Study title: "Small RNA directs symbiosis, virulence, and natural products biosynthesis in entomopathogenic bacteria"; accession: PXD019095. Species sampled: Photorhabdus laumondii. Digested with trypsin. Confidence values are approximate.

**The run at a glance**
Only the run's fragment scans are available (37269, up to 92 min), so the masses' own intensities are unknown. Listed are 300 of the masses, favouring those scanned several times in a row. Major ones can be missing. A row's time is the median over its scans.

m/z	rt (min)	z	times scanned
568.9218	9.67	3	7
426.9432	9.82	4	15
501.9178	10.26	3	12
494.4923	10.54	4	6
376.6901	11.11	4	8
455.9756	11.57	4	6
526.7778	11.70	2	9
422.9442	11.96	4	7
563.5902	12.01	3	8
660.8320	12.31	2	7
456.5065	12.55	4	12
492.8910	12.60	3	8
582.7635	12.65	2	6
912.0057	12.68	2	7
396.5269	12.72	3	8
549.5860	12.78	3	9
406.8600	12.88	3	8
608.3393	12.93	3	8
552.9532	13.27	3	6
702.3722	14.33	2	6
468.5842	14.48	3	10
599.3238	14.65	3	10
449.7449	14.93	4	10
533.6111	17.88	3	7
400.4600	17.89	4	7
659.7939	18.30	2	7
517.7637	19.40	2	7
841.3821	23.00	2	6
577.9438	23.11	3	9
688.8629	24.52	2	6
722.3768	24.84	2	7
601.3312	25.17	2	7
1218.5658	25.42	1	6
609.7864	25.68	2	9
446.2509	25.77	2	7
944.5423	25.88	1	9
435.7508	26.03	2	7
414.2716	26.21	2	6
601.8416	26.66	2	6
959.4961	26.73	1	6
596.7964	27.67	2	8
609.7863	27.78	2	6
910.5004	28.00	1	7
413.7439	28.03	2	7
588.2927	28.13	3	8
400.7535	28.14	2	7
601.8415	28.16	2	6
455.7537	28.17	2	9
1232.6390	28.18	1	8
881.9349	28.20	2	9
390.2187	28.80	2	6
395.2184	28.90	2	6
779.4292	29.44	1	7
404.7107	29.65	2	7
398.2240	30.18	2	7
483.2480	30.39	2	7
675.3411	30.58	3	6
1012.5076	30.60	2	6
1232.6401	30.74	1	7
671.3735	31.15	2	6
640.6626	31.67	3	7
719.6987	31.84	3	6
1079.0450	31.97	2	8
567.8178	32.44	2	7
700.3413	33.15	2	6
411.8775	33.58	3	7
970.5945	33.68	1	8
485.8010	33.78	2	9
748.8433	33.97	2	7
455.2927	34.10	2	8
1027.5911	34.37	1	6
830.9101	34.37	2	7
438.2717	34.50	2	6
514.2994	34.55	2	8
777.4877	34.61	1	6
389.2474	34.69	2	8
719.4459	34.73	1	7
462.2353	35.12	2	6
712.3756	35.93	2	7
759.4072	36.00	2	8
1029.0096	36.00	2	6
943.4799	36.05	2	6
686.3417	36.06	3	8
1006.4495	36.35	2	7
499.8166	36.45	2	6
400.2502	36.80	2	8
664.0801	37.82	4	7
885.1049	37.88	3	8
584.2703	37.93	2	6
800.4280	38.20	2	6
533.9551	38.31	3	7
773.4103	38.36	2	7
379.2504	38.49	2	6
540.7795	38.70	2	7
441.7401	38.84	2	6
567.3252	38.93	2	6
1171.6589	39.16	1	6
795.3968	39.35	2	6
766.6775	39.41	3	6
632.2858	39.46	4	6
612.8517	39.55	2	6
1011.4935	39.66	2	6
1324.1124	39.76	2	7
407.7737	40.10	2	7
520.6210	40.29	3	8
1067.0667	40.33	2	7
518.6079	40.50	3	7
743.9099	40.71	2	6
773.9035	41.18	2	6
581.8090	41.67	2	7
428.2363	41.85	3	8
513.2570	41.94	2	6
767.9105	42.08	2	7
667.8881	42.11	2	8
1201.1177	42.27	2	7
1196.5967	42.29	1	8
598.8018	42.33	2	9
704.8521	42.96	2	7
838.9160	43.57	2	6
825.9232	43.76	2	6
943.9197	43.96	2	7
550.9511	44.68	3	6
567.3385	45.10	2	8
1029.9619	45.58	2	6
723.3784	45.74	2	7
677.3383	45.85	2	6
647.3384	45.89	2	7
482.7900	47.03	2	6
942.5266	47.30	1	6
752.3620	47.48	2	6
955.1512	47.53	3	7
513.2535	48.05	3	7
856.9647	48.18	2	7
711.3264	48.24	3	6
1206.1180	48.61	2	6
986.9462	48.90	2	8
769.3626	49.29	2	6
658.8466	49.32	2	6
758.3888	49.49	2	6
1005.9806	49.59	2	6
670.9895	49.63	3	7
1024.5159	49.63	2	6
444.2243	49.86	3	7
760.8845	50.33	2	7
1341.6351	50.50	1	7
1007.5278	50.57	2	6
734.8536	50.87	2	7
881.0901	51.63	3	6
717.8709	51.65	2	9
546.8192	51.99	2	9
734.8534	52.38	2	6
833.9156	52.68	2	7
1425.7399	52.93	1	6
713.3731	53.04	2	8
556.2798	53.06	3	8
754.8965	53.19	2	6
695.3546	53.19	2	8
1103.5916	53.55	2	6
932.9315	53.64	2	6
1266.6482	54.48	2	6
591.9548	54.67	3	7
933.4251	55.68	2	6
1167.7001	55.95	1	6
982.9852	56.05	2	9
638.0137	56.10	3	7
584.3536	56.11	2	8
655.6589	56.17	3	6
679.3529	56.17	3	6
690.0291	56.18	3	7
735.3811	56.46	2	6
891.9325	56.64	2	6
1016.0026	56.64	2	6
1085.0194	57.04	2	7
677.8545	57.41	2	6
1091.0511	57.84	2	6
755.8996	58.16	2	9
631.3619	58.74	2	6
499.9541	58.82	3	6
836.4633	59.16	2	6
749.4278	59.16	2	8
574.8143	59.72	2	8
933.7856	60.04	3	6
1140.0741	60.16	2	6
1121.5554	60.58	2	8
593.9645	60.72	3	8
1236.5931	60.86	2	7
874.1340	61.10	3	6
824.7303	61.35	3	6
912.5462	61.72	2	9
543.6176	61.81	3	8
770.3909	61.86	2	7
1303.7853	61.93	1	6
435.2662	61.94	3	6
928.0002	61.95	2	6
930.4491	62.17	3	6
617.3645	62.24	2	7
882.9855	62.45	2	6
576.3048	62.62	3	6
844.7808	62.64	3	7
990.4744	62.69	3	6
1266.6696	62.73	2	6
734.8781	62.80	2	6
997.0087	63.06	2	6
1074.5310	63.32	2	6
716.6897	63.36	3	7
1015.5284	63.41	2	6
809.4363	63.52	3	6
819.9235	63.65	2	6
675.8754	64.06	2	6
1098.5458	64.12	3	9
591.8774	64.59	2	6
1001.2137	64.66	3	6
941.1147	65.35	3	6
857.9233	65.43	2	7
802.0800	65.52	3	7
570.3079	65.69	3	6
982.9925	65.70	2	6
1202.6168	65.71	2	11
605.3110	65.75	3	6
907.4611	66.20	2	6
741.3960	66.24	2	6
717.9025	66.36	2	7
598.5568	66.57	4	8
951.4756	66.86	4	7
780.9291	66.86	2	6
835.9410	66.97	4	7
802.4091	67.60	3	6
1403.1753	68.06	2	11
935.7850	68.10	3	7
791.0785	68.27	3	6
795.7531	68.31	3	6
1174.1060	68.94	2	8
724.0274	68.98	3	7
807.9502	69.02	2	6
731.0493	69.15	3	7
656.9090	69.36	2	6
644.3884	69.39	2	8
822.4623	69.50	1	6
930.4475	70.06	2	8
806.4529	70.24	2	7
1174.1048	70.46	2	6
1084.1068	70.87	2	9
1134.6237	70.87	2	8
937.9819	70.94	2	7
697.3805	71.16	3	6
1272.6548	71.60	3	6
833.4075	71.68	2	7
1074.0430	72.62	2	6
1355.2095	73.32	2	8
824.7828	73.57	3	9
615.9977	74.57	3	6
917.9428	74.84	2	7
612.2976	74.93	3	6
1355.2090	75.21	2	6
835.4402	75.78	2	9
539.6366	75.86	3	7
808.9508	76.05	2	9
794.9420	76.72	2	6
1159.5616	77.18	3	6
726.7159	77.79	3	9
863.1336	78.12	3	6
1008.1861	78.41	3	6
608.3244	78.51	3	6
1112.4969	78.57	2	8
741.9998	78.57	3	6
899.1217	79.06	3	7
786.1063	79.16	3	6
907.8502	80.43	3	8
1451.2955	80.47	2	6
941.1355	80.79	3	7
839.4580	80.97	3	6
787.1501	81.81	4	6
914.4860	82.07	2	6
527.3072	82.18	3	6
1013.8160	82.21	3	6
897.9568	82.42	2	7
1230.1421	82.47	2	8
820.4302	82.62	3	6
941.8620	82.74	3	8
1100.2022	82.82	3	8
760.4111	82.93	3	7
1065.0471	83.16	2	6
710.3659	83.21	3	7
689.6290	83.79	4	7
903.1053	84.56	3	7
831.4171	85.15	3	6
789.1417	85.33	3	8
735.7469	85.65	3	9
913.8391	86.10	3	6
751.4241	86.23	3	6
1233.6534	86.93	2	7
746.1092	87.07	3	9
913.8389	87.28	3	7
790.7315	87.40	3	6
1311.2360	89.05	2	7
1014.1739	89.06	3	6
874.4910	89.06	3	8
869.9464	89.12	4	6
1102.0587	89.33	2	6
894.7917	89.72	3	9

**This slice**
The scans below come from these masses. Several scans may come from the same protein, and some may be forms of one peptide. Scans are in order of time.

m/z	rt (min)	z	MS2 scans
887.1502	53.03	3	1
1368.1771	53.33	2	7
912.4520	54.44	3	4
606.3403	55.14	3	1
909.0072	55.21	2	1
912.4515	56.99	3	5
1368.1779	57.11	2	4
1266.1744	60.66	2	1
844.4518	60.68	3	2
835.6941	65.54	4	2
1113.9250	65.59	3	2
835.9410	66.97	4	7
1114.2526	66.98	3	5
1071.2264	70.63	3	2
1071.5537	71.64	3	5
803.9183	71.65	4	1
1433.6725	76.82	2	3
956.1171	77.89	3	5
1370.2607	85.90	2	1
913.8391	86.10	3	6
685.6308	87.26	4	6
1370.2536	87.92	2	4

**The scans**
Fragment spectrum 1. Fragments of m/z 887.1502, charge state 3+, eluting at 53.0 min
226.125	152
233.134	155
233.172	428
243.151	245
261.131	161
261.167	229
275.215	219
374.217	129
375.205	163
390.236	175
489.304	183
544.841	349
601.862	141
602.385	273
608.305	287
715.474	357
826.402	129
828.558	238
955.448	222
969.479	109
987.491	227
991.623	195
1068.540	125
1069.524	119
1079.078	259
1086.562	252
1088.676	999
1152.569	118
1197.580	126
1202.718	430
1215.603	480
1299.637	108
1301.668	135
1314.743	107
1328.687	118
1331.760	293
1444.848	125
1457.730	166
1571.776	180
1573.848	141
Identified fragments: 243.151 = b2-18, 375.205 = b3, 390.236 = y3, 489.304 = y4, 544.841 = y9^2+, 601.862 = y10^2+, 602.385 = y5, 608.305 = b11^2+, 715.474 = y6, 828.558 = y7, 969.479 = b9-18, 987.491 = b9, 991.623 = y8, 1079.078 = y19^2+, 1086.562 = b10, 1088.676 = y9, 1202.718 = y10, 1215.603 = b11, 1314.743 = y11-17, 1328.687 = b12, 1331.760 = y11, 1444.848 = y12, 1457.730 = b13, 1571.776 = b14
Proposed peptide: FINKPENGSVELENPYILLVDKK
Confidence in the match: 99%
Next best: n/a

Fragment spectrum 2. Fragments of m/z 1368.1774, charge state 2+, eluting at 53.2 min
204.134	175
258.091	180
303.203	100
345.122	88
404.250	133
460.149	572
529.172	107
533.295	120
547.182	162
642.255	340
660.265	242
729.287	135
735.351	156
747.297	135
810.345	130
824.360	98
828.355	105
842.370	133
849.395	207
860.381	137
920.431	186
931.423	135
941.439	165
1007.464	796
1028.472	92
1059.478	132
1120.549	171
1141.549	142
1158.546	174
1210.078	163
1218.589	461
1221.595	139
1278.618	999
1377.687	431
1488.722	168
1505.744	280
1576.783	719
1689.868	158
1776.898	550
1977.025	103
Identified fragments: 204.134 = y2, 258.091 = int(PC(+57.02)), 303.203 = y3, 345.122 = int(PC(+57.02)S), 404.250 = y4, 460.149 = int(PC(+57.02)SD), 533.295 = y5, 547.182 = int(PC(+57.02)SDS), 660.265 = int(PC(+57.02)SDSI), 735.351 = y7, 828.355 = b8-18, 849.395 = y8, 920.431 = y9, 941.439 = b9-18, 1007.464 = y10, 1028.472 = b10-18, 1120.549 = y11, 1141.549 = b11-18, 1210.078 = y24-17^2+, 1218.589 = y24^2+, 1221.595 = y12, 1278.618 = y13, 1377.687 = y14, 1488.722 = y15-17, 1505.744 = y15, 1576.783 = y16, 1689.868 = y17, 1776.898 = y18, 1977.025 = y20
Proposed peptide: LSVPC(+57.02)SDSISIAQVGTISANSDETVGK
Confidence in the match: 99%
Next best: n/a

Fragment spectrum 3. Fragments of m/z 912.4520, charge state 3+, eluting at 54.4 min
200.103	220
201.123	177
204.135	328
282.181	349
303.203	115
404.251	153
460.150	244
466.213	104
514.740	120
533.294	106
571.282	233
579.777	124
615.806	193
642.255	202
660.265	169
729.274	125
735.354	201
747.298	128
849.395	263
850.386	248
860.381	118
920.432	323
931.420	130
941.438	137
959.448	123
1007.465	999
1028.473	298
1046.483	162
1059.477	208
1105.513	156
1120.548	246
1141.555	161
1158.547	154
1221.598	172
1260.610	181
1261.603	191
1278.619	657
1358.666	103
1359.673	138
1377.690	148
Same neutral mass as scan 2, in a different charge state. Shared peaks include that scan's y7, y8, y9, y10, y11, y12, y13 and y14.
Identified fragments: 200.103 = int(AQ), 201.123 = b2, 204.135 = y2, 282.181 = b3-18, 303.203 = y3, 404.251 = y4, 460.150 = int(PC(+57.02)SD), 533.294 = y5, 660.265 = int(PC(+57.02)SDSI), 735.354 = y7, 849.395 = y8, 850.386 = y8 13C, 920.432 = y9, 941.438 = b9-18, 959.448 = b9, 1007.465 = y10, 1028.473 = b10-18, 1046.483 = b10, 1120.548 = y11, 1141.555 = b11-18, 1221.598 = y12, 1260.610 = y13-18, 1261.603 = y13-17, 1278.619 = y13, 1358.666 = b13, 1359.673 = y14-18, 1377.690 = y14
Proposed peptide: LSVPC(+57.02)SDSISIAQVGTISANSDETVGK
Confidence in the match: 99%
Next best: n/a

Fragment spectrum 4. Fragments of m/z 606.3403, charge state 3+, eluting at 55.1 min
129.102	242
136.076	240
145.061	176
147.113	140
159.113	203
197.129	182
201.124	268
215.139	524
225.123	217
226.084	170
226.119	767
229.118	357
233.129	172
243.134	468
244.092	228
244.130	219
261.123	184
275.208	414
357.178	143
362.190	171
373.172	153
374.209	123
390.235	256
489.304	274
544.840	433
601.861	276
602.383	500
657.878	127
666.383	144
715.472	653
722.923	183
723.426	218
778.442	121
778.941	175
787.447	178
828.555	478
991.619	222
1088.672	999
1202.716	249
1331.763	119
Compared with scan 1, the neutral mass is about 842.43 Da lighter. Recurring here: that scan's y6, y7, y8, y9, y9^2+, y10, y10^2+ and y11. Moved by the same mass: that scan's b9 to 145.061 (b2 here), b10 to 244.130 (b3 here), b11 to 373.172 (b4 here).
Identified fragments: 129.102 = y1-18, 136.076 = imm(Y), 145.061 = b2, 147.113 = y1, 201.124 = int(VE-28), 215.139 = int(EL-28), 225.123 = int(EL-18), 226.084 = int(EN-18), 226.119 = b3-18, 229.118 = int(VE), 233.129 = int(PY-28), 243.134 = int(EL), 244.092 = int(EN), 244.130 = b3, 261.123 = int(PY), 275.208 = y2, 357.178 = int(LEN), 373.172 = b4, 374.209 = int(PYI), 390.235 = y3, 489.304 = y4, 544.840 = y9^2+, 601.861 = y10^2+, 602.383 = y5, 666.383 = y11^2+, 715.472 = y6, 722.923 = y12^2+, 723.426 = y12^2+ 13C, 778.442 = y13-18^2+, 778.941 = y13-18^2+ 13C, 787.447 = y13^2+, 828.555 = y7, 991.619 = y8, 1088.672 = y9, 1202.716 = y10, 1331.763 = y11
Proposed peptide: GSVELENPYILLVDKK
Confidence in the match: 99%
Next best: n/a

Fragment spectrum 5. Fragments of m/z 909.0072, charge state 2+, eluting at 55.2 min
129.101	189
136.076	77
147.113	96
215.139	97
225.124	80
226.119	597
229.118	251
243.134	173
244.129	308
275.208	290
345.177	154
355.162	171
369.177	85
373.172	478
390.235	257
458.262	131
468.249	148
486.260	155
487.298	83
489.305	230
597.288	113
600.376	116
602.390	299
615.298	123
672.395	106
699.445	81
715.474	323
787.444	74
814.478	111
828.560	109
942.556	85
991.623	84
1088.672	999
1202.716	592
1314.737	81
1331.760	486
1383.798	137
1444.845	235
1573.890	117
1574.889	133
The same neutral mass as scan 4, at another charge and at about the same time. Recurring here: that scan's y5, y6, y7, y8, y9, y10, y11 and y13^2+.
Identified fragments: 129.101 = y1-18, 136.076 = imm(Y), 147.113 = y1, 215.139 = int(EL-28), 225.124 = int(EL-18), 226.119 = b3-18, 229.118 = int(VE), 243.134 = int(EL), 244.129 = b3, 275.208 = y2, 345.177 = a4, 355.162 = b4-18, 373.172 = b4, 390.235 = y3, 458.262 = a5, 468.249 = b5-18, 486.260 = b5, 487.298 = int(PYIL), 489.305 = y4, 597.288 = b6-18, 600.376 = int(PYILL), 602.390 = y5, 615.298 = b6, 699.445 = int(PYILLV), 715.474 = y6, 787.444 = y13^2+, 828.560 = y7, 991.623 = y8, 1088.672 = y9, 1202.716 = y10, 1314.737 = y11-17, 1331.760 = y11, 1444.845 = y12, 1573.890 = y13, 1574.889 = y13 13C
Proposed peptide: GSVELENPYILLVDKK
Confidence in the match: 99%
Next best: n/a

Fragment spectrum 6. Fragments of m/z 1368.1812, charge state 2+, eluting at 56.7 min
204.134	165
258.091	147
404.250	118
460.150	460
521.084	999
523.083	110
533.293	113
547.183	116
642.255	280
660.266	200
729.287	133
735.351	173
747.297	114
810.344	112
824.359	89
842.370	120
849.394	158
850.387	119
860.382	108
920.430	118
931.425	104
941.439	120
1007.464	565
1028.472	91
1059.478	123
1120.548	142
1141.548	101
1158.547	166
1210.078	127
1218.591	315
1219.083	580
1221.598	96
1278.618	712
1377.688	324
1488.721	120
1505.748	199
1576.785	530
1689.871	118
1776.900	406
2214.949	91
Same precursor as scan 2, but 4 min later. Recurring here: that scan's y12, y13, y14, y15, y16, y17, y18 and y24^2+.
Identified fragments: 204.134 = y2, 258.091 = int(PC(+57.02)), 404.250 = y4, 460.150 = int(PC(+57.02)SD), 533.293 = y5, 547.183 = int(PC(+57.02)SDS), 660.266 = int(PC(+57.02)SDSI), 735.351 = y7, 849.394 = y8, 850.387 = y8 13C, 920.430 = y9, 941.439 = b9-18, 1007.464 = y10, 1028.472 = b10-18, 1120.548 = y11, 1141.548 = b11-18, 1210.078 = y24-17^2+, 1218.591 = y24^2+, 1219.083 = y24^2+ 13C, 1221.598 = y12, 1278.618 = y13, 1377.688 = y14, 1488.721 = y15-17, 1505.748 = y15, 1576.785 = y16, 1689.871 = y17, 1776.900 = y18
Proposed peptide: LSVPC(+57.02)SDSISIAQVGTISANSDETVGK
Confidence in the match: 99%
Next best: n/a

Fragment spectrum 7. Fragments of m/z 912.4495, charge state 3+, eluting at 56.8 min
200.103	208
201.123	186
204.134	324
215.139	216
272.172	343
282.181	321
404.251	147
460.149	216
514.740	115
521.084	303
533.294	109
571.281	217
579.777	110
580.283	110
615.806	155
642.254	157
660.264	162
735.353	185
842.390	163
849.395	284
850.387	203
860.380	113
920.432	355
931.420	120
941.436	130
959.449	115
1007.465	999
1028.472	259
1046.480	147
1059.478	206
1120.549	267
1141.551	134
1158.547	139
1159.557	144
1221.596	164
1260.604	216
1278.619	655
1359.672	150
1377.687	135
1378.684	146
Same precursor as scan 3, but 2 min later. The peaks in common include scan 3's y7, y8, y9, y10, y11, y12, y13 and y14.
Identified fragments: 200.103 = int(AQ), 201.123 = b2, 204.134 = y2, 215.139 = int(TI), 282.181 = b3-18, 404.251 = y4, 460.149 = int(PC(+57.02)SD), 533.294 = y5, 660.264 = int(PC(+57.02)SDSI), 735.353 = y7, 849.395 = y8, 850.387 = y8 13C, 920.432 = y9, 941.436 = b9-18, 959.449 = b9, 1007.465 = y10, 1028.472 = b10-18, 1046.480 = b10, 1120.549 = y11, 1141.551 = b11-18, 1159.557 = b11, 1221.596 = y12, 1260.604 = y13-18, 1278.619 = y13, 1359.672 = y14-18, 1377.687 = y14, 1378.684 = y14 13C
Proposed peptide: LSVPC(+57.02)SDSISIAQVGTISANSDETVGK
Confidence in the match: 99%
Next best: n/a

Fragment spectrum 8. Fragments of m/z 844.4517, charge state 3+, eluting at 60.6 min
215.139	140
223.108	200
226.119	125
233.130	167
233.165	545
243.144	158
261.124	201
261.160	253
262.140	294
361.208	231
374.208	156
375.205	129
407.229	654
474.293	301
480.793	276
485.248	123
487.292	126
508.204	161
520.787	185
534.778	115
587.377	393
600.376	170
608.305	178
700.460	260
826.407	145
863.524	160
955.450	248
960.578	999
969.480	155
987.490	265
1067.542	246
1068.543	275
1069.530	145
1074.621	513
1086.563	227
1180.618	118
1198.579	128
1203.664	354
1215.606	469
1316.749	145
Relative to scan 1, this peptide measures about 128.10 Da lighter. Recurring here: that scan's b3, b9, b10, b11 and b11^2+. Shifted by that mass: scan 1's y3 to 262.140 (y2 here), y4 to 361.208 (y3 here), y5 to 474.293 (y4 here), y6 to 587.377 (y5 here), y7 to 700.460 (y6 here).
Identified fragments: 233.130 = int(PY-28), 233.165 = a2, 243.144 = int(NK), 261.124 = int(PY), 261.160 = b2, 262.140 = y2, 361.208 = y3, 374.208 = int(PYI), 375.205 = b3, 474.293 = y4, 480.793 = y8^2+, 485.248 = b9-18^2+, 487.292 = int(PYIL), 534.778 = b10-18^2+, 587.377 = y5, 600.376 = int(PYILL), 608.305 = b11^2+, 700.460 = y6, 826.407 = b7-17, 863.524 = y7, 960.578 = y8, 969.480 = b9-18, 987.490 = b9, 1068.543 = b10-18, 1069.530 = b10-17, 1074.621 = y9, 1086.563 = b10, 1198.579 = b11-17, 1203.664 = y10, 1215.606 = b11, 1316.749 = y11
Proposed peptide: FINKPENGSVELENPYILLVDK
Confidence in the match: 99%
Next best: n/a

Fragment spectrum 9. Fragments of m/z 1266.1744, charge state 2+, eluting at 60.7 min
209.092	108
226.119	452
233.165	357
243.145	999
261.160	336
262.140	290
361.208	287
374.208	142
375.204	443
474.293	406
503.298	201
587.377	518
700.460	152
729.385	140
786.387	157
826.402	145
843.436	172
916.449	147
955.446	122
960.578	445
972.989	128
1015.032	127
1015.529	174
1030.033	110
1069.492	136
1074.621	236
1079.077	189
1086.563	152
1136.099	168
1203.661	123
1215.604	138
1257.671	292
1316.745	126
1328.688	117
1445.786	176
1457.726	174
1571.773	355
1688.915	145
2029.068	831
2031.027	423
Same neutral mass as scan 8, in a different charge state and at about the same time. The peaks in common include that scan's y3, y4, y5, y6, y8, y9, y10 and y11.
Identified fragments: 233.165 = a2, 243.145 = int(NK), 261.160 = b2, 262.140 = y2, 361.208 = y3, 374.208 = int(PYI), 375.204 = b3, 474.293 = y4, 503.298 = b4, 587.377 = y5, 700.460 = y6, 786.387 = b14^2+, 843.436 = b7, 916.449 = b16^2+, 960.578 = y8, 972.989 = b17^2+, 1015.032 = y18^2+, 1015.529 = y18^2+ 13C, 1074.621 = y9, 1079.077 = y19^2+, 1086.563 = b10, 1136.099 = y20^2+, 1203.661 = y10, 1215.604 = b11, 1257.671 = precursor-17^2+, 1316.745 = y11, 1328.688 = b12, 1445.786 = y12, 1457.726 = b13, 1571.773 = b14, 1688.915 = y15, 2029.068 = y18
Proposed peptide: FINKPENGSVELENPYILLVDK
Confidence in the match: 99%
Next best: n/a

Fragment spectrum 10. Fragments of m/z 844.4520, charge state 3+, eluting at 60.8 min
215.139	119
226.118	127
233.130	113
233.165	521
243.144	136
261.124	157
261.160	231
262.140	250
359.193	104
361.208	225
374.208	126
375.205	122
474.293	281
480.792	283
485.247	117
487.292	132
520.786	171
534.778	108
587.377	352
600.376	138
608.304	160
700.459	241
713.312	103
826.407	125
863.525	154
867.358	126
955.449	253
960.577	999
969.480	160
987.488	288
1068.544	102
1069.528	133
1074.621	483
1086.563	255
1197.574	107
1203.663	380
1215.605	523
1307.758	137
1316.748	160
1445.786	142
Same neutral mass as scan 9, in a different charge state and at about the same time. The peaks in common include that scan's y4, y5, y6, y8, y9, y10, y11 and y12.
Identified fragments: 233.130 = int(PY-28), 233.165 = a2, 243.144 = int(NK), 261.124 = int(PY), 261.160 = b2, 262.140 = y2, 361.208 = y3, 374.208 = int(PYI), 375.205 = b3, 474.293 = y4, 480.792 = y8^2+, 485.247 = b9-18^2+, 487.292 = int(PYIL), 534.778 = b10-18^2+, 587.377 = y5, 600.376 = int(PYILL), 608.304 = b11^2+, 700.459 = y6, 826.407 = b7-17, 863.525 = y7, 960.577 = y8, 969.480 = b9-18, 987.488 = b9, 1068.544 = b10-18, 1069.528 = b10-17, 1074.621 = y9, 1086.563 = b10, 1203.663 = y10, 1215.605 = b11, 1316.748 = y11, 1445.786 = y12
Proposed peptide: FINKPENGSVELENPYILLVDK
Confidence in the match: 99%
Next best: n/a

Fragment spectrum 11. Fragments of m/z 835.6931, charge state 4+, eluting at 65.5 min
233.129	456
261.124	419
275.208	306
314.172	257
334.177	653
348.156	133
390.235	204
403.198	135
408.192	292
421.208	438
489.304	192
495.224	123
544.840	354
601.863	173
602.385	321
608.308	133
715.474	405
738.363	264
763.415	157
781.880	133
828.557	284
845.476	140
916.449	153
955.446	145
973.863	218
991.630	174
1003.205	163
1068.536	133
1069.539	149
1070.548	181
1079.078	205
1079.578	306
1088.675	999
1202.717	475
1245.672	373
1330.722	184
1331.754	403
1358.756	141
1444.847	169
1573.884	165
Compared with scan 1, the neutral mass is about 680.31 Da heavier. Recurring here: that scan's y8, y9, y9^2+, y10, y10^2+, y11, y12 and y19^2+.
Identified fragments: 233.129 = int(PY-28), 261.124 = int(PY), 275.208 = y2, 334.177 = b3, 348.156 = int(SPY), 390.235 = y3, 403.198 = b4-18, 408.192 = int(PYF), 421.208 = b4, 489.304 = y4, 495.224 = int(SPYF), 544.840 = y9^2+, 601.863 = y10^2+, 602.385 = y5, 715.474 = y6, 763.415 = int(PYFINK), 781.880 = b14-18^2+, 828.557 = y7, 973.863 = y25^3+, 991.630 = y8, 1079.078 = y19^2+, 1079.578 = y19^2+ 13C, 1088.675 = y9, 1202.717 = y10, 1331.754 = y11, 1444.847 = y12, 1573.884 = y13
Proposed peptide: GYLSPYFINKPENGSVELENPYILLVDKK
Confidence in the match: 99%
Next best: n/a

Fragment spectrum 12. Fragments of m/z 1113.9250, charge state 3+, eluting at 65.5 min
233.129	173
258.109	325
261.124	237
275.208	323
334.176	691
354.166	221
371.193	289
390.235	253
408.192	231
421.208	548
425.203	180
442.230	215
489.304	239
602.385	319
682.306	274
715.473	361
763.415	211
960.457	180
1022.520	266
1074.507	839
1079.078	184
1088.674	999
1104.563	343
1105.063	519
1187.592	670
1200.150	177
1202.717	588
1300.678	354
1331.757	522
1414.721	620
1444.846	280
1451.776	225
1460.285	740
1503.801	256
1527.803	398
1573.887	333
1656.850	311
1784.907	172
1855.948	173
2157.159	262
Same neutral mass as scan 11, in a different charge state and at about the same time. The peaks in common include scan 11's y5, y6, y9, y10, y11, y12, y13 and y19^2+.
Identified fragments: 233.129 = int(PY-28), 261.124 = int(PY), 275.208 = y2, 334.176 = b3, 390.235 = y3, 408.192 = int(PYF), 421.208 = b4, 489.304 = y4, 602.385 = y5, 715.473 = y6, 763.415 = int(PYFINK), 1079.078 = y19^2+, 1088.674 = y9, 1200.150 = y21^2+, 1202.717 = y10, 1331.757 = y11, 1444.846 = y12, 1451.776 = y25-17^2+, 1460.285 = y25^2+, 1503.801 = y26^2+, 1573.887 = y13, 2157.159 = y19
Proposed peptide: GYLSPYFINKPENGSVELENPYILLVDKK
Confidence in the match: 99%
Next best: n/a

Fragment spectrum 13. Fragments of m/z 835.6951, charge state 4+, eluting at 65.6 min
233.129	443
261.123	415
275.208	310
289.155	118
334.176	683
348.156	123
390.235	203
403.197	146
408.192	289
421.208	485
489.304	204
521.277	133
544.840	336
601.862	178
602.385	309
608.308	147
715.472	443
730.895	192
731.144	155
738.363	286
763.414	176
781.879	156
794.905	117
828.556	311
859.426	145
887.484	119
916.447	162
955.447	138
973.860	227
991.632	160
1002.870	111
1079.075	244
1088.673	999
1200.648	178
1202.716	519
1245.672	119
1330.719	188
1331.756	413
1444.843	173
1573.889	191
The same neutral mass as scan 12, at another charge and at about the same time. Shared peaks include that scan's y5, y6, y9, y10, y11, y12, y13 and y19^2+.
Identified fragments: 233.129 = int(PY-28), 261.123 = int(PY), 275.208 = y2, 334.176 = b3, 348.156 = int(SPY), 390.235 = y3, 403.197 = b4-18, 408.192 = int(PYF), 421.208 = b4, 489.304 = y4, 521.277 = int(PYFI), 544.840 = y9^2+, 601.862 = y10^2+, 602.385 = y5, 715.472 = y6, 763.414 = int(PYFINK), 781.879 = b14-18^2+, 828.556 = y7, 973.860 = y25^3+, 1002.870 = y26^3+, 1079.075 = y19^2+, 1088.673 = y9, 1202.716 = y10, 1331.756 = y11, 1444.843 = y12, 1573.889 = y13
Proposed peptide: GYLSPYFINKPENGSVELENPYILLVDKK
Confidence in the match: 99%
Next best: n/a

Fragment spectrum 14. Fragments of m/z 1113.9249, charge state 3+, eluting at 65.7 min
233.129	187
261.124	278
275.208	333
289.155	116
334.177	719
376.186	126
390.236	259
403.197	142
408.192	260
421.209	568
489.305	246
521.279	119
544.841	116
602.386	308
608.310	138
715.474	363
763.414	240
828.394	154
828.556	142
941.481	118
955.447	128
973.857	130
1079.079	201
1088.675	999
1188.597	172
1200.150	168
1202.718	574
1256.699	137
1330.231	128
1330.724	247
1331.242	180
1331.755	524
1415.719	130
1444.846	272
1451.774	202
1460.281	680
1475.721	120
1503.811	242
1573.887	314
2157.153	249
The same precursor as scan 12 and at about the same time. Recurring here: that scan's y11, y12, y13, y19, y19^2+, y21^2+, y25^2+ and y26^2+.
Identified fragments: 233.129 = int(PY-28), 261.124 = int(PY), 275.208 = y2, 334.177 = b3, 390.236 = y3, 403.197 = b4-18, 408.192 = int(PYF), 421.209 = b4, 489.305 = y4, 521.279 = int(PYFI), 544.841 = y9^2+, 602.386 = y5, 715.474 = y6, 763.414 = int(PYFINK), 828.394 = b7, 828.556 = y7, 941.481 = b8, 1079.079 = y19^2+, 1088.675 = y9, 1200.150 = y21^2+, 1202.718 = y10, 1256.699 = y22^2+, 1330.231 = y23^2+, 1330.724 = y23^2+ 13C, 1331.242 = y23^2+ 13C2, 1331.755 = y11, 1444.846 = y12, 1451.774 = y25-17^2+, 1460.281 = y25^2+, 1503.811 = y26^2+, 1573.887 = y13, 2157.153 = y19
Proposed peptide: GYLSPYFINKPENGSVELENPYILLVDKK
Confidence in the match: 99%
Next best: n/a

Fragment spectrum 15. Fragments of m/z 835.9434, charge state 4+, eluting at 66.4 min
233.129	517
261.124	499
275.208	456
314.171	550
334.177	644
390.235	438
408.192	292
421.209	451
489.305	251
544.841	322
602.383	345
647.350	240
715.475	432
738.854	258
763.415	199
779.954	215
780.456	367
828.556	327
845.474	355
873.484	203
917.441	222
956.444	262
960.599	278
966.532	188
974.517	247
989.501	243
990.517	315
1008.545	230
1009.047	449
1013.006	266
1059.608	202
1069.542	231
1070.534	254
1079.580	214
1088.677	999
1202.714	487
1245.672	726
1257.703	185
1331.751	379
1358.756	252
Relative to scan 12, this peptide measures about 0.99 Da heavier. The peaks in common include that scan's y2, y3, y4, y5, y6, y9, y10 and y11. Moved by the same mass, divided by the ion's charge: scan 12's y19^2+ to 1079.580.
Identified fragments: 233.129 = int(PY-28), 261.124 = int(PY), 275.208 = y2, 334.177 = b3, 390.235 = y3, 408.192 = int(PYF), 421.209 = b4, 489.305 = y4, 544.841 = y9^2+, 602.383 = y5, 715.475 = y6, 763.415 = int(PYFINK), 828.556 = y7, 966.532 = y17^2+, 1079.580 = y19^2+, 1088.677 = y9, 1202.714 = y10, 1331.751 = y11
Proposed peptide: GYLSPYFINKPEN(+0.98)GSVELENPYILLVDKK
Confidence in the match: 75%
Next best: GYLSPYFINKPENGSVELENPYILLVDKK at M+1, probability 10%

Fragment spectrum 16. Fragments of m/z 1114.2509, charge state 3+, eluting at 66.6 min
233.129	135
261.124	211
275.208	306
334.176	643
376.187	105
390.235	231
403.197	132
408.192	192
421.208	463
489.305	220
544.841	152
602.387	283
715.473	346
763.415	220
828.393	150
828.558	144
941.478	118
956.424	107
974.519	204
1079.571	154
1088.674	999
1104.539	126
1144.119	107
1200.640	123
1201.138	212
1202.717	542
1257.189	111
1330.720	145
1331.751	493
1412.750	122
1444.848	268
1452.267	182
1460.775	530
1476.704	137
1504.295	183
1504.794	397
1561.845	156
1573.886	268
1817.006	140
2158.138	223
Relative to scan 12, the neutral mass is about 0.98 Da heavier. The peaks in common include that scan's y4, y5, y6, y9, y10, y11, y12 and y13. Shifted by that mass, divided by the ion's charge: scan 12's y19 to 2158.138, y19^2+ to 1079.571, y21^2+ to 1200.640, y25^2+ to 1460.775, y26^2+ to 1504.295.
Identified fragments: 233.129 = int(PY-28), 261.124 = int(PY), 275.208 = y2, 334.176 = b3, 390.235 = y3, 403.197 = b4-18, 408.192 = int(PYF), 421.208 = b4, 489.305 = y4, 544.841 = y9^2+, 602.387 = y5, 715.473 = y6, 763.415 = int(PYFINK), 828.393 = b7, 828.558 = y7, 941.478 = b8, 1079.571 = y19^2+, 1088.674 = y9, 1200.640 = y21^2+, 1201.138 = y21^2+ 13C, 1202.717 = y10, 1257.189 = y22^2+, 1330.720 = y23^2+, 1331.751 = y11, 1444.848 = y12, 1452.267 = y25-17^2+, 1460.775 = y25^2+, 1504.295 = y26^2+, 1504.794 = y26^2+ 13C, 1573.886 = y13, 1817.006 = y16, 2158.138 = y19
Proposed peptide: GYLSPYFINKPEN(+0.98)GSVELENPYILLVDKK
Confidence in the match: 98%
Next best: n/a

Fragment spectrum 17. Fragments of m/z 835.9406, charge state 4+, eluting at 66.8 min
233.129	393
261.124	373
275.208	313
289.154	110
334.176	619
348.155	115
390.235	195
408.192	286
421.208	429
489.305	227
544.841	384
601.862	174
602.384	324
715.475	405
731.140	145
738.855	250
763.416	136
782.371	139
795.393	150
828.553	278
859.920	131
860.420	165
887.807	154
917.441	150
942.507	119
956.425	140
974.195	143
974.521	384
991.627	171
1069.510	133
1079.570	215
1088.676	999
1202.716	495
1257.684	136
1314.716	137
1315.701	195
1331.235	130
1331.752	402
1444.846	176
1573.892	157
Same neutral mass as scan 16, in a different charge state and at about the same time. Shared peaks include scan 16's y7, y9, y9^2+, y10, y11, y12, y13 and y19^2+.
Identified fragments: 233.129 = int(PY-28), 261.124 = int(PY), 275.208 = y2, 334.176 = b3, 348.155 = int(SPY), 390.235 = y3, 408.192 = int(PYF), 421.208 = b4, 489.305 = y4, 544.841 = y9^2+, 601.862 = y10^2+, 602.384 = y5, 715.475 = y6, 763.416 = int(PYFINK), 782.371 = b14-18^2+, 828.553 = y7, 991.627 = y8, 1079.570 = y19^2+, 1088.676 = y9, 1202.716 = y10, 1331.752 = y11, 1444.846 = y12, 1573.892 = y13
Proposed peptide: GYLSPYFINKPEN(+0.98)GSVELENPYILLVDKK
Confidence in the match: 95%
Next best: n/a

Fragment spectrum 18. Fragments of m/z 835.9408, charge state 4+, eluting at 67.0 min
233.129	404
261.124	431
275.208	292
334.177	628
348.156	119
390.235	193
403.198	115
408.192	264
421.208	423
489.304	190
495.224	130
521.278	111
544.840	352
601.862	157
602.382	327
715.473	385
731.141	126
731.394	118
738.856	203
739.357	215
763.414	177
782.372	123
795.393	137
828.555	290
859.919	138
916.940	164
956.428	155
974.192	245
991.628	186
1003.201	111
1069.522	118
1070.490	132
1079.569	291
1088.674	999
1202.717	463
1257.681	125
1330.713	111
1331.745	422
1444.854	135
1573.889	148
Same precursor as scan 17 and at about the same time. The peaks in common include scan 17's y8, y9, y9^2+, y10, y10^2+, y12, y13 and y19^2+.
Identified fragments: 233.129 = int(PY-28), 261.124 = int(PY), 275.208 = y2, 334.177 = b3, 348.156 = int(SPY), 390.235 = y3, 403.198 = b4-18, 408.192 = int(PYF), 421.208 = b4, 489.304 = y4, 495.224 = int(SPYF), 521.278 = int(PYFI), 544.840 = y9^2+, 601.862 = y10^2+, 602.382 = y5, 715.473 = y6, 763.414 = int(PYFINK), 782.372 = b14-18^2+, 828.555 = y7, 974.192 = y25^3+, 991.628 = y8, 1003.201 = y26^3+, 1079.569 = y19^2+, 1088.674 = y9, 1202.717 = y10, 1330.713 = y23^2+, 1444.854 = y12, 1573.889 = y13
Proposed peptide: GYLSPYFINKPEN(+0.98)GSVELENPYILLVDKK
Confidence in the match: 95%
Next best: n/a

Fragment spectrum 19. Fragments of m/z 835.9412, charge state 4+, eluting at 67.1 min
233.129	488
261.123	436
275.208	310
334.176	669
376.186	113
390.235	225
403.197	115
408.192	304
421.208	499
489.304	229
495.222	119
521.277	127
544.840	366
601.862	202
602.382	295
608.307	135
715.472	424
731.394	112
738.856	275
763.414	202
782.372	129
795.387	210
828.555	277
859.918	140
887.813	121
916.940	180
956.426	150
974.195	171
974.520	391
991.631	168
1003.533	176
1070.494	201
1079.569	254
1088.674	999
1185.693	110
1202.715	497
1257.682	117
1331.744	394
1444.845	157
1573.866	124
Same precursor as scan 18 and at about the same time. Shared peaks include scan 18's y6, y7, y9, y9^2+, y10, y10^2+, y12 and y19^2+.
Identified fragments: 233.129 = int(PY-28), 261.123 = int(PY), 275.208 = y2, 334.176 = b3, 390.235 = y3, 403.197 = b4-18, 408.192 = int(PYF), 421.208 = b4, 489.304 = y4, 495.222 = int(SPYF), 521.277 = int(PYFI), 544.840 = y9^2+, 601.862 = y10^2+, 602.382 = y5, 715.472 = y6, 763.414 = int(PYFINK), 782.372 = b14-18^2+, 828.555 = y7, 1079.569 = y19^2+, 1088.674 = y9, 1185.693 = y10-17, 1202.715 = y10, 1444.845 = y12
Proposed peptide: GYLSPYFINKPEN(+0.98)GSVELENPYILLVDKK
Confidence in the match: 95%
Next best: n/a

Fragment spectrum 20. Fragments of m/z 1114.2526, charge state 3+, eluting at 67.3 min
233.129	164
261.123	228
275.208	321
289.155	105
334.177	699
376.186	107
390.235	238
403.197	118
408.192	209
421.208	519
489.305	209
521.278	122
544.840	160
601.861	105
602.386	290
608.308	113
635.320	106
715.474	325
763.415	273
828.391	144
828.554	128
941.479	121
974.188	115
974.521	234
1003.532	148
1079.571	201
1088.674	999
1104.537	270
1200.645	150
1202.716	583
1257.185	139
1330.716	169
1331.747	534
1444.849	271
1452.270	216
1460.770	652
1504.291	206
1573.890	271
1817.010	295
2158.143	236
Same neutral mass as scan 19, at another charge and at about the same time. Shared peaks include scan 19's y6, y7, y9, y9^2+, y10, y10^2+, y12 and y19^2+.
Identified fragments: 233.129 = int(PY-28), 261.123 = int(PY), 275.208 = y2, 334.177 = b3, 390.235 = y3, 403.197 = b4-18, 408.192 = int(PYF), 421.208 = b4, 489.305 = y4, 521.278 = int(PYFI), 544.840 = y9^2+, 601.861 = y10^2+, 602.386 = y5, 635.320 = int(PYFIN), 715.474 = y6, 763.415 = int(PYFINK), 828.391 = b7, 828.554 = y7, 941.479 = b8, 1079.571 = y19^2+, 1088.674 = y9, 1200.645 = y21^2+, 1202.716 = y10, 1257.185 = y22^2+, 1330.716 = y23^2+, 1331.747 = y11, 1444.849 = y12, 1452.270 = y25-17^2+, 1460.770 = y25^2+, 1504.291 = y26^2+, 1573.890 = y13, 1817.010 = y16, 2158.143 = y19
Proposed peptide: GYLSPYFINKPEN(+0.98)GSVELENPYILLVDKK
Confidence in the match: 95%
Next best: n/a

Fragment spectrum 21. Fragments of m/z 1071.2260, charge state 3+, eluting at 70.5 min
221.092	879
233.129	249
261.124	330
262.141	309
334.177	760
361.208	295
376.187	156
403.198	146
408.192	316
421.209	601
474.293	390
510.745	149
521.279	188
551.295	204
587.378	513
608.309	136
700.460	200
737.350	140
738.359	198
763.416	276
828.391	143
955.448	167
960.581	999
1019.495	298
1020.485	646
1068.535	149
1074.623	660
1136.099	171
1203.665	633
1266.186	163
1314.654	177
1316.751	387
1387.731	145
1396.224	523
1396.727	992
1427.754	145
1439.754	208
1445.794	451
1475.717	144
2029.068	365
Compared with scan 11, the neutral mass is about 128.09 Da lighter. The peaks in common include that scan's b3 and b4. Moved by the same mass: scan 11's y3 to 262.141 (y2 here), y4 to 361.208 (y3 here), y5 to 474.293 (y4 here), y6 to 587.378 (y5 here), y7 to 700.460 (y6 here).
Identified fragments: 221.092 = b2, 233.129 = int(PY-28), 261.124 = int(PY), 262.141 = y2, 334.177 = b3, 361.208 = y3, 403.198 = b4-18, 408.192 = int(PYF), 421.209 = b4, 474.293 = y4, 521.279 = int(PYFI), 587.378 = y5, 700.460 = y6, 763.416 = int(PYFINK), 828.391 = b7, 960.581 = y8, 1074.623 = y9, 1136.099 = y20^2+, 1203.665 = y10, 1266.186 = y22^2+, 1316.751 = y11, 1387.731 = y24-17^2+, 1396.224 = y24^2+, 1396.727 = y24^2+ 13C, 1439.754 = y25^2+, 1445.794 = y12, 2029.068 = y18
Proposed peptide: GYLSPYFINKPENGSVELENPYILLVDK
Confidence in the match: 99%
Next best: n/a

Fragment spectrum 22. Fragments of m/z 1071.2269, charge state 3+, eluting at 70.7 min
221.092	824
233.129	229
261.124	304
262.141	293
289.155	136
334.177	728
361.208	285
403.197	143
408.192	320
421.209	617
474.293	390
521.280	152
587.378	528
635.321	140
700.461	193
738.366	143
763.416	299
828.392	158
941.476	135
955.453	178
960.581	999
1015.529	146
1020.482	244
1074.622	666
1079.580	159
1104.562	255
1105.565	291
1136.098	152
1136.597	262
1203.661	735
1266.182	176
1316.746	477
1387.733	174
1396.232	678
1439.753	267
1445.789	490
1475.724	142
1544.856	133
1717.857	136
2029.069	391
The same precursor as scan 21 and at about the same time. Shared peaks include that scan's y10, y11, y12, y18, y20^2+, y22^2+, y24^2+ and y25^2+.
Identified fragments: 221.092 = b2, 233.129 = int(PY-28), 261.124 = int(PY), 262.141 = y2, 334.177 = b3, 361.208 = y3, 403.197 = b4-18, 408.192 = int(PYF), 421.209 = b4, 474.293 = y4, 521.280 = int(PYFI), 587.378 = y5, 635.321 = int(PYFIN), 700.461 = y6, 763.416 = int(PYFINK), 828.392 = b7, 941.476 = b8, 960.581 = y8, 1074.622 = y9, 1136.098 = y20^2+, 1136.597 = y20^2+ 13C, 1203.661 = y10, 1266.182 = y22^2+, 1316.746 = y11, 1387.733 = y24-17^2+, 1396.232 = y24^2+, 1439.753 = y25^2+, 1445.789 = y12, 1544.856 = y13, 2029.069 = y18
Proposed peptide: GYLSPYFINKPENGSVELENPYILLVDK
Confidence in the match: 99%
Next best: n/a

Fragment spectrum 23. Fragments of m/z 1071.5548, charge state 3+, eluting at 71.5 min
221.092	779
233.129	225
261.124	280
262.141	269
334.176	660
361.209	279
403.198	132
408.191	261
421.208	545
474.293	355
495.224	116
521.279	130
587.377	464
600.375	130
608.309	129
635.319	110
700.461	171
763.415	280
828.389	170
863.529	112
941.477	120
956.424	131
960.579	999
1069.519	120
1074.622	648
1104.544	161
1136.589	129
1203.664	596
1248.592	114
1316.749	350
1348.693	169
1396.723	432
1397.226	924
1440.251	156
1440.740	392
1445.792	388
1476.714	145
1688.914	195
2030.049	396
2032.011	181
Relative to scan 22, this peptide measures about 0.98 Da heavier. Shared peaks include that scan's y4, y5, y6, y8, y9, y10, y11 and y12. Moved by the same mass, divided by the ion's charge: scan 22's y18 to 2030.049, y20^2+ to 1136.589, y24^2+ to 1396.723, y25^2+ to 1440.251.
Identified fragments: 221.092 = b2, 233.129 = int(PY-28), 261.124 = int(PY), 262.141 = y2, 334.176 = b3, 361.209 = y3, 403.198 = b4-18, 408.191 = int(PYF), 421.208 = b4, 474.293 = y4, 495.224 = int(SPYF), 521.279 = int(PYFI), 587.377 = y5, 600.375 = int(PYILL), 635.319 = int(PYFIN), 700.461 = y6, 763.415 = int(PYFINK), 828.389 = b7, 863.529 = y7, 941.477 = b8, 960.579 = y8, 1074.622 = y9, 1136.589 = y20^2+, 1203.664 = y10, 1248.592 = b22-17^2+, 1316.749 = y11, 1396.723 = y24^2+, 1397.226 = y24^2+ 13C, 1440.251 = y25^2+, 1440.740 = y25^2+ 13C, 1445.792 = y12, 1688.914 = y15, 2030.049 = y18
Proposed peptide: GYLSPYFINKPEN(+0.98)GSVELENPYILLVDK
Confidence in the match: 90%
Next best: GYLSPYFIN(+0.98)KPENGSVELENPYILLVDK, probability 5%
These differ only in where the modification sits.

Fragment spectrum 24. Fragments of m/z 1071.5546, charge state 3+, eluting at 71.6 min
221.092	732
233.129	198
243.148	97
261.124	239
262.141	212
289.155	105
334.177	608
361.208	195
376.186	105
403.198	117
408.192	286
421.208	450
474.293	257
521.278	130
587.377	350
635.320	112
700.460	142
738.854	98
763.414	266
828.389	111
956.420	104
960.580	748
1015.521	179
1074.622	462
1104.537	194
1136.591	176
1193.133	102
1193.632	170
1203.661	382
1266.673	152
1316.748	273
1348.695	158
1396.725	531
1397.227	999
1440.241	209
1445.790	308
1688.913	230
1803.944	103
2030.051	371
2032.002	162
Same precursor as scan 23 and at about the same time. Shared peaks include that scan's y10, y11, y12, y15, y18, y20^2+, y24^2+ and y25^2+.
Identified fragments: 221.092 = b2, 233.129 = int(PY-28), 243.148 = int(NK), 261.124 = int(PY), 262.141 = y2, 334.177 = b3, 361.208 = y3, 403.198 = b4-18, 408.192 = int(PYF), 421.208 = b4, 474.293 = y4, 521.278 = int(PYFI), 587.377 = y5, 635.320 = int(PYFIN), 700.460 = y6, 763.414 = int(PYFINK), 828.389 = b7, 960.580 = y8, 1015.521 = y18^2+, 1074.622 = y9, 1136.591 = y20^2+, 1193.133 = y21^2+, 1193.632 = y21^2+ 13C, 1203.661 = y10, 1266.673 = y22^2+, 1316.748 = y11, 1396.725 = y24^2+, 1397.227 = y24^2+ 13C, 1440.241 = y25^2+, 1445.790 = y12, 1688.913 = y15, 1803.944 = y16, 2030.051 = y18
Proposed peptide: GYLSPYFINKPEN(+0.98)GSVELENPYILLVDK
Confidence in the match: 95%
Next best: n/a

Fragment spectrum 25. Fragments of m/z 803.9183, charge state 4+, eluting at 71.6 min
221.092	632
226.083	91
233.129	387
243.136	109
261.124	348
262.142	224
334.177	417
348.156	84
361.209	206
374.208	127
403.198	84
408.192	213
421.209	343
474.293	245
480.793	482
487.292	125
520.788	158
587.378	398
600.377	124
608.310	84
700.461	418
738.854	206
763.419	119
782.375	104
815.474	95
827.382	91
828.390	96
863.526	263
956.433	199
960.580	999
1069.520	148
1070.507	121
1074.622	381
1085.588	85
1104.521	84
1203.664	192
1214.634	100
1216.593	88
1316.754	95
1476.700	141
The same neutral mass as scan 23, in a different charge state and at about the same time. Recurring here: scan 23's y4, y5, y6, y7, y8, y9, y10 and y11.
Identified fragments: 221.092 = b2, 233.129 = int(PY-28), 243.136 = int(EL), 261.124 = int(PY), 262.142 = y2, 334.177 = b3, 348.156 = int(SPY), 361.209 = y3, 374.208 = int(PYI), 403.198 = b4-18, 408.192 = int(PYF), 421.209 = b4, 474.293 = y4, 480.793 = y8^2+, 487.292 = int(PYIL), 587.378 = y5, 600.377 = int(PYILL), 700.461 = y6, 763.419 = int(PYFINK), 782.375 = b14-18^2+, 828.390 = b7, 863.526 = y7, 960.580 = y8, 1074.622 = y9, 1203.664 = y10, 1316.754 = y11
Proposed peptide: GYLSPYFINKPEN(+0.98)GSVELENPYILLVDK
Confidence in the match: 65%
Next best: GYLSPYFINKPENGSVELENPYILLVDK at M+1, probability 20%; GYLSPYFIN(+0.98)KPENGSVELENPYILLVDK, probability 10%

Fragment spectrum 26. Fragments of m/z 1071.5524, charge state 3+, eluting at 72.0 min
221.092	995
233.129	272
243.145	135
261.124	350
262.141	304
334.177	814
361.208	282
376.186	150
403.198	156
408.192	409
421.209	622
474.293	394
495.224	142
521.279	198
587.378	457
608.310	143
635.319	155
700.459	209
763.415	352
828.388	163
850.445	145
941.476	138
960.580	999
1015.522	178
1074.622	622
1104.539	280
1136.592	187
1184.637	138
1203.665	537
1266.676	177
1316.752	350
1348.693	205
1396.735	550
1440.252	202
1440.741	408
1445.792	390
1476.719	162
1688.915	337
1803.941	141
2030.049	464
Same precursor as scan 24 and at about the same time. Shared peaks include that scan's y15, y16, y18, y18^2+, y20^2+, y22^2+, y24^2+ and y25^2+.
Identified fragments: 221.092 = b2, 233.129 = int(PY-28), 243.145 = int(NK), 261.124 = int(PY), 262.141 = y2, 334.177 = b3, 361.208 = y3, 403.198 = b4-18, 408.192 = int(PYF), 421.209 = b4, 474.293 = y4, 495.224 = int(SPYF), 521.279 = int(PYFI), 587.378 = y5, 635.319 = int(PYFIN), 700.459 = y6, 763.415 = int(PYFINK), 828.388 = b7, 941.476 = b8, 960.580 = y8, 1015.522 = y18^2+, 1074.622 = y9, 1136.592 = y20^2+, 1203.665 = y10, 1266.676 = y22^2+, 1316.752 = y11, 1396.735 = y24^2+, 1440.252 = y25^2+, 1440.741 = y25^2+ 13C, 1445.792 = y12, 1688.915 = y15, 1803.941 = y16, 2030.049 = y18
Proposed peptide: GYLSPYFINKPEN(+0.98)GSVELENPYILLVDK
Confidence in the match: 98%
Next best: n/a

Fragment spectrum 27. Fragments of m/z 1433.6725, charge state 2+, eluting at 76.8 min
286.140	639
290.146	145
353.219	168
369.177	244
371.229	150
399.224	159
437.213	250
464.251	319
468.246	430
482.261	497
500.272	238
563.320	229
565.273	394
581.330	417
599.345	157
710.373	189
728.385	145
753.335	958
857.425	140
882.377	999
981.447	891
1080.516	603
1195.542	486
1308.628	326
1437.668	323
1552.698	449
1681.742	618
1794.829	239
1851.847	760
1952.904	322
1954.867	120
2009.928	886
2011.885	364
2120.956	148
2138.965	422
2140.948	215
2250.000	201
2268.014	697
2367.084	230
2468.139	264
Identified fragments: 286.140 = b3, 290.146 = y2, 371.229 = a4, 399.224 = b4, 437.213 = y3, 482.261 = b5-18, 500.272 = b5, 565.273 = y4, 581.330 = b6-18, 599.345 = b6, 710.373 = b7-18, 728.385 = b7, 753.335 = y6, 857.425 = b8, 882.377 = y7, 981.447 = y8, 1080.516 = y9, 1195.542 = y10, 1308.628 = y11, 1437.668 = y12, 1552.698 = y13, 1681.742 = y14, 1794.829 = y15, 1851.847 = y16, 1952.904 = y17, 2009.928 = y18, 2120.956 = y19-18, 2138.965 = y19, 2250.000 = y20-18, 2268.014 = y20, 2367.084 = y21, 2468.139 = y22
Proposed peptide: EGVITVEEGTGLEDELDVVEGMQFDR
Confidence in the match: 99%
Next best: n/a

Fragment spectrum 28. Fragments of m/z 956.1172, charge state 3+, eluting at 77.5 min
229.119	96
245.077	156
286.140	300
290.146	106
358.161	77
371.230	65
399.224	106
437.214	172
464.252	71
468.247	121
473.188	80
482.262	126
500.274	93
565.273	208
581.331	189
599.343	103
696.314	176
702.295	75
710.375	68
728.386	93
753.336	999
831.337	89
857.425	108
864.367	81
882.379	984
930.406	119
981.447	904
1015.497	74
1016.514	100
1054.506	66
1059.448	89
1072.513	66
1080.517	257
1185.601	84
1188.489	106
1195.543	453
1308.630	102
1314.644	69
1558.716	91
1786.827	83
Same neutral mass as scan 27, at another charge. Shared peaks include that scan's y3, y4, y6, y7, y8, y9, y10 and y11.
Identified fragments: 229.119 = int(VE), 245.077 = int(ED), 286.140 = b3, 290.146 = y2, 358.161 = int(VEE), 371.230 = a4, 399.224 = b4, 437.214 = y3, 473.188 = int(DELD), 482.262 = b5-18, 500.274 = b5, 565.273 = y4, 581.331 = b6-18, 599.343 = b6, 696.314 = y5, 710.375 = b7-18, 728.386 = b7, 753.336 = y6, 857.425 = b8, 864.367 = y7-18, 882.379 = y7, 981.447 = y8, 1015.497 = b10, 1054.506 = b11-18, 1072.513 = b11, 1080.517 = y9, 1185.601 = b12, 1195.543 = y10, 1308.630 = y11, 1314.644 = b13, 1558.716 = b15, 1786.827 = b17
Proposed peptide: EGVITVEEGTGLEDELDVVEGMQFDR
Confidence in the match: 99%
Next best: n/a

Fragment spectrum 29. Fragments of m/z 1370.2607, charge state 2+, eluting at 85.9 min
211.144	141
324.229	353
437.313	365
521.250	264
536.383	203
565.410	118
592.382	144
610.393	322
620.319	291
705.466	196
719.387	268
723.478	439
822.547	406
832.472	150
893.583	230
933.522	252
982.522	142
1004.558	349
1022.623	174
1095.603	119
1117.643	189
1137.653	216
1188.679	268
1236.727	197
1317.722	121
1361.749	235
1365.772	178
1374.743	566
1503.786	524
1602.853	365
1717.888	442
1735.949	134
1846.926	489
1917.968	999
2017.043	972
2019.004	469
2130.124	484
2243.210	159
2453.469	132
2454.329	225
Identified fragments: 211.144 = int(PL), 324.229 = int(PLL), 437.313 = int(PLLI), 521.250 = y4, 536.383 = int(PLLIV), 592.382 = b6-18, 610.393 = b6, 620.319 = y5, 705.466 = b7-18, 719.387 = y6, 723.478 = b7, 822.547 = b8, 832.472 = y7, 893.583 = b9, 933.522 = y8, 1004.558 = y9, 1022.623 = b10, 1117.643 = y10, 1137.653 = b11, 1188.679 = y11, 1236.727 = b12, 1317.722 = y12, 1361.749 = precursor-17^2+, 1365.772 = b13, 1374.743 = y13, 1503.786 = y14, 1602.853 = y15, 1717.888 = y16, 1735.949 = b17, 1846.926 = y17, 1917.968 = y18, 2017.043 = y19, 2130.124 = y20, 2243.210 = y21
Proposed peptide: ASKPLLIVAEDVEGEALATLVVNTMR
Confidence in the match: 90%
Next best: n/a

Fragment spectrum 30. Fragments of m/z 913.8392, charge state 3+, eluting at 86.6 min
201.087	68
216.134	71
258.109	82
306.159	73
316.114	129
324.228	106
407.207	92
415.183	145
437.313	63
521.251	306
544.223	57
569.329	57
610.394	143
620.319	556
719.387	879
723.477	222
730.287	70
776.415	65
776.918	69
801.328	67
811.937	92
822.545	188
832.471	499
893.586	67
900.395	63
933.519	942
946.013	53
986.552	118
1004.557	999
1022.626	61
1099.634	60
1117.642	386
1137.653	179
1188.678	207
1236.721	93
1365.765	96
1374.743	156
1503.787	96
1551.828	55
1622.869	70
Same neutral mass as scan 29, at another charge. The peaks in common include that scan's y6, y7, y8, y9, y10, y11, y13 and y14.
Identified fragments: 201.087 = int(AE), 216.134 = int(SK), 258.109 = int(GEA), 306.159 = y2, 316.114 = int(AED), 324.228 = int(PLL), 407.207 = y3, 415.183 = int(VAED), 437.313 = int(PLLI), 521.251 = y4, 569.329 = b11^2+, 610.394 = b6, 620.319 = y5, 719.387 = y6, 723.477 = b7, 776.415 = b15^2+, 776.918 = b15^2+ 13C, 811.937 = b16^2+, 822.545 = b8, 832.471 = y7, 893.586 = b9, 933.519 = y8, 946.013 = b19-17^2+, 986.552 = y9-18, 1004.557 = y9, 1022.626 = b10, 1099.634 = y10-18, 1117.642 = y10, 1137.653 = b11, 1188.678 = y11, 1236.721 = b12, 1365.765 = b13, 1374.743 = y13, 1503.787 = y14, 1551.828 = b15, 1622.869 = b16
Proposed peptide: ASKPLLIVAEDVEGEALATLVVNTMR
Confidence in the match: 99%
Next best: n/a

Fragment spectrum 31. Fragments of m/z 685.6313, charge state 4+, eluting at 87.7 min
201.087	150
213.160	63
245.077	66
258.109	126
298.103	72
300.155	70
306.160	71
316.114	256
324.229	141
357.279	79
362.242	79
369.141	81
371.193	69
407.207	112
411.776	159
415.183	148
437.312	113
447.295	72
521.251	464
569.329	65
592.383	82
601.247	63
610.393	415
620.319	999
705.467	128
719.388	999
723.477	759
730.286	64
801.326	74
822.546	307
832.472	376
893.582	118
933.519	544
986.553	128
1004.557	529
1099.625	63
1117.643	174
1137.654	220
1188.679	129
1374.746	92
Same neutral mass as scan 30, in a different charge state. Recurring here: that scan's y5, y6, y7, y8, y9, y10, y11 and y13.
Identified fragments: 201.087 = int(AE), 213.160 = int(IV), 245.077 = int(ED), 258.109 = int(GEA), 298.103 = int(AED-18), 300.155 = int(VAE), 306.160 = y2, 316.114 = int(AED), 324.229 = int(PLL), 362.242 = b7^2+, 371.193 = int(GEAL), 407.207 = y3, 411.776 = b8^2+, 415.183 = int(VAED), 437.312 = int(PLLI), 447.295 = b9^2+, 521.251 = y4, 569.329 = b11^2+, 592.383 = b6-18, 610.393 = b6, 620.319 = y5, 705.467 = b7-18, 719.388 = y6, 723.477 = b7, 822.546 = b8, 832.472 = y7, 893.582 = b9, 933.519 = y8, 986.553 = y9-18, 1004.557 = y9, 1099.625 = y10-18, 1117.643 = y10, 1137.654 = b11, 1188.679 = y11, 1374.746 = y13
Proposed peptide: ASKPLLIVAEDVEGEALATLVVNTMR
Confidence in the match: 99%
Next best: n/a

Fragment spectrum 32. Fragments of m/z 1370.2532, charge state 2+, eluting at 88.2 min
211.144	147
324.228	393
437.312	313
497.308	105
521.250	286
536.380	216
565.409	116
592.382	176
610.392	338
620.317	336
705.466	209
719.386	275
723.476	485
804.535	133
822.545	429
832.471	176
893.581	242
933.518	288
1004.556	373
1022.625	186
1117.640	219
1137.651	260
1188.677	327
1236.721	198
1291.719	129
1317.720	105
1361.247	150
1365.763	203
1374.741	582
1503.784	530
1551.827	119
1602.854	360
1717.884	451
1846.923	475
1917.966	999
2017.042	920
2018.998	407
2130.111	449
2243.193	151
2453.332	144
Same neutral mass as scan 30, at another charge, but 2 min later. The peaks in common include scan 30's y6, y7, y8, y9, y10, y11, y13 and y14.
Identified fragments: 211.144 = int(PL), 324.228 = int(PLL), 437.312 = int(PLLI), 497.308 = b5, 521.250 = y4, 536.380 = int(PLLIV), 592.382 = b6-18, 610.392 = b6, 620.317 = y5, 705.466 = b7-18, 719.386 = y6, 723.476 = b7, 804.535 = b8-18, 822.545 = b8, 832.471 = y7, 893.581 = b9, 933.518 = y8, 1004.556 = y9, 1022.625 = b10, 1117.640 = y10, 1137.651 = b11, 1188.677 = y11, 1236.721 = b12, 1317.720 = y12, 1361.247 = precursor-18^2+, 1365.763 = b13, 1374.741 = y13, 1503.784 = y14, 1551.827 = b15, 1602.854 = y15, 1717.884 = y16, 1846.923 = y17, 1917.966 = y18, 2017.042 = y19, 2130.111 = y20, 2243.193 = y21, 2453.332 = y23
Proposed peptide: ASKPLLIVAEDVEGEALATLVVNTMR
Confidence in the match: 99%
Next best: n/a

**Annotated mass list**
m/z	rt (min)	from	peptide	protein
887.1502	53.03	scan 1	FINKPENGSVELENPYILLVDKK	groEL
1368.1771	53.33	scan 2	LSVPC(+57.02)SDSISIAQVGTISANSDETVGK	groEL
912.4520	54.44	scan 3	LSVPC(+57.02)SDSISIAQVGTISANSDETVGK	groEL
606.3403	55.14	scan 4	GSVELENPYILLVDKK	groEL
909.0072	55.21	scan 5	GSVELENPYILLVDKK	groEL
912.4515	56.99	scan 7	LSVPC(+57.02)SDSISIAQVGTISANSDETVGK	groEL
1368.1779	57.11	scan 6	LSVPC(+57.02)SDSISIAQVGTISANSDETVGK	groEL
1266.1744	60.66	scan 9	FINKPENGSVELENPYILLVDK	groEL
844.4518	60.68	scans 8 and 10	FINKPENGSVELENPYILLVDK	groEL
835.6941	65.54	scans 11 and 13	GYLSPYFINKPENGSVELENPYILLVDKK	groEL
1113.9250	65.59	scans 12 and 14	GYLSPYFINKPENGSVELENPYILLVDKK	groEL
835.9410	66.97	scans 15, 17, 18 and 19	GYLSPYFINKPEN(+0.98)GSVELENPYILLVDKK	groEL
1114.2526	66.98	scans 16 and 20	GYLSPYFINKPEN(+0.98)GSVELENPYILLVDKK	groEL
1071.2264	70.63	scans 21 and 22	GYLSPYFINKPENGSVELENPYILLVDK	groEL
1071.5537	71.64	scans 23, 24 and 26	GYLSPYFINKPEN(+0.98)GSVELENPYILLVDK	groEL
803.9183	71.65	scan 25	GYLSPYFINKPEN(+0.98)GSVELENPYILLVDK (modification uncertain)	groEL
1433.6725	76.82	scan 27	EGVITVEEGTGLEDELDVVEGMQFDR	groEL
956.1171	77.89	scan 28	EGVITVEEGTGLEDELDVVEGMQFDR	groEL
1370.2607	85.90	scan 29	ASKPLLIVAEDVEGEALATLVVNTMR	groEL
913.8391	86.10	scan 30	ASKPLLIVAEDVEGEALATLVVNTMR	groEL
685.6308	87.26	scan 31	ASKPLLIVAEDVEGEALATLVVNTMR	groEL
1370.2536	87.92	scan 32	ASKPLLIVAEDVEGEALATLVVNTMR	groEL

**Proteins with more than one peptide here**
- Scans 1, 2, 3, 4, 5, 6, 7, 8, 9, 10, 11, 12, 13, 14, 15, 16, 17, 18, 19, 20, 21, 22, 23, 24, 25, 26, 27, 28, 29, 30, 31 and 32: 8 peptides of Chaperonin GroEL (groEL, Q7MAZ7). These scans cover residues 134-160, 172-226 and 243-268 of its 548 residues.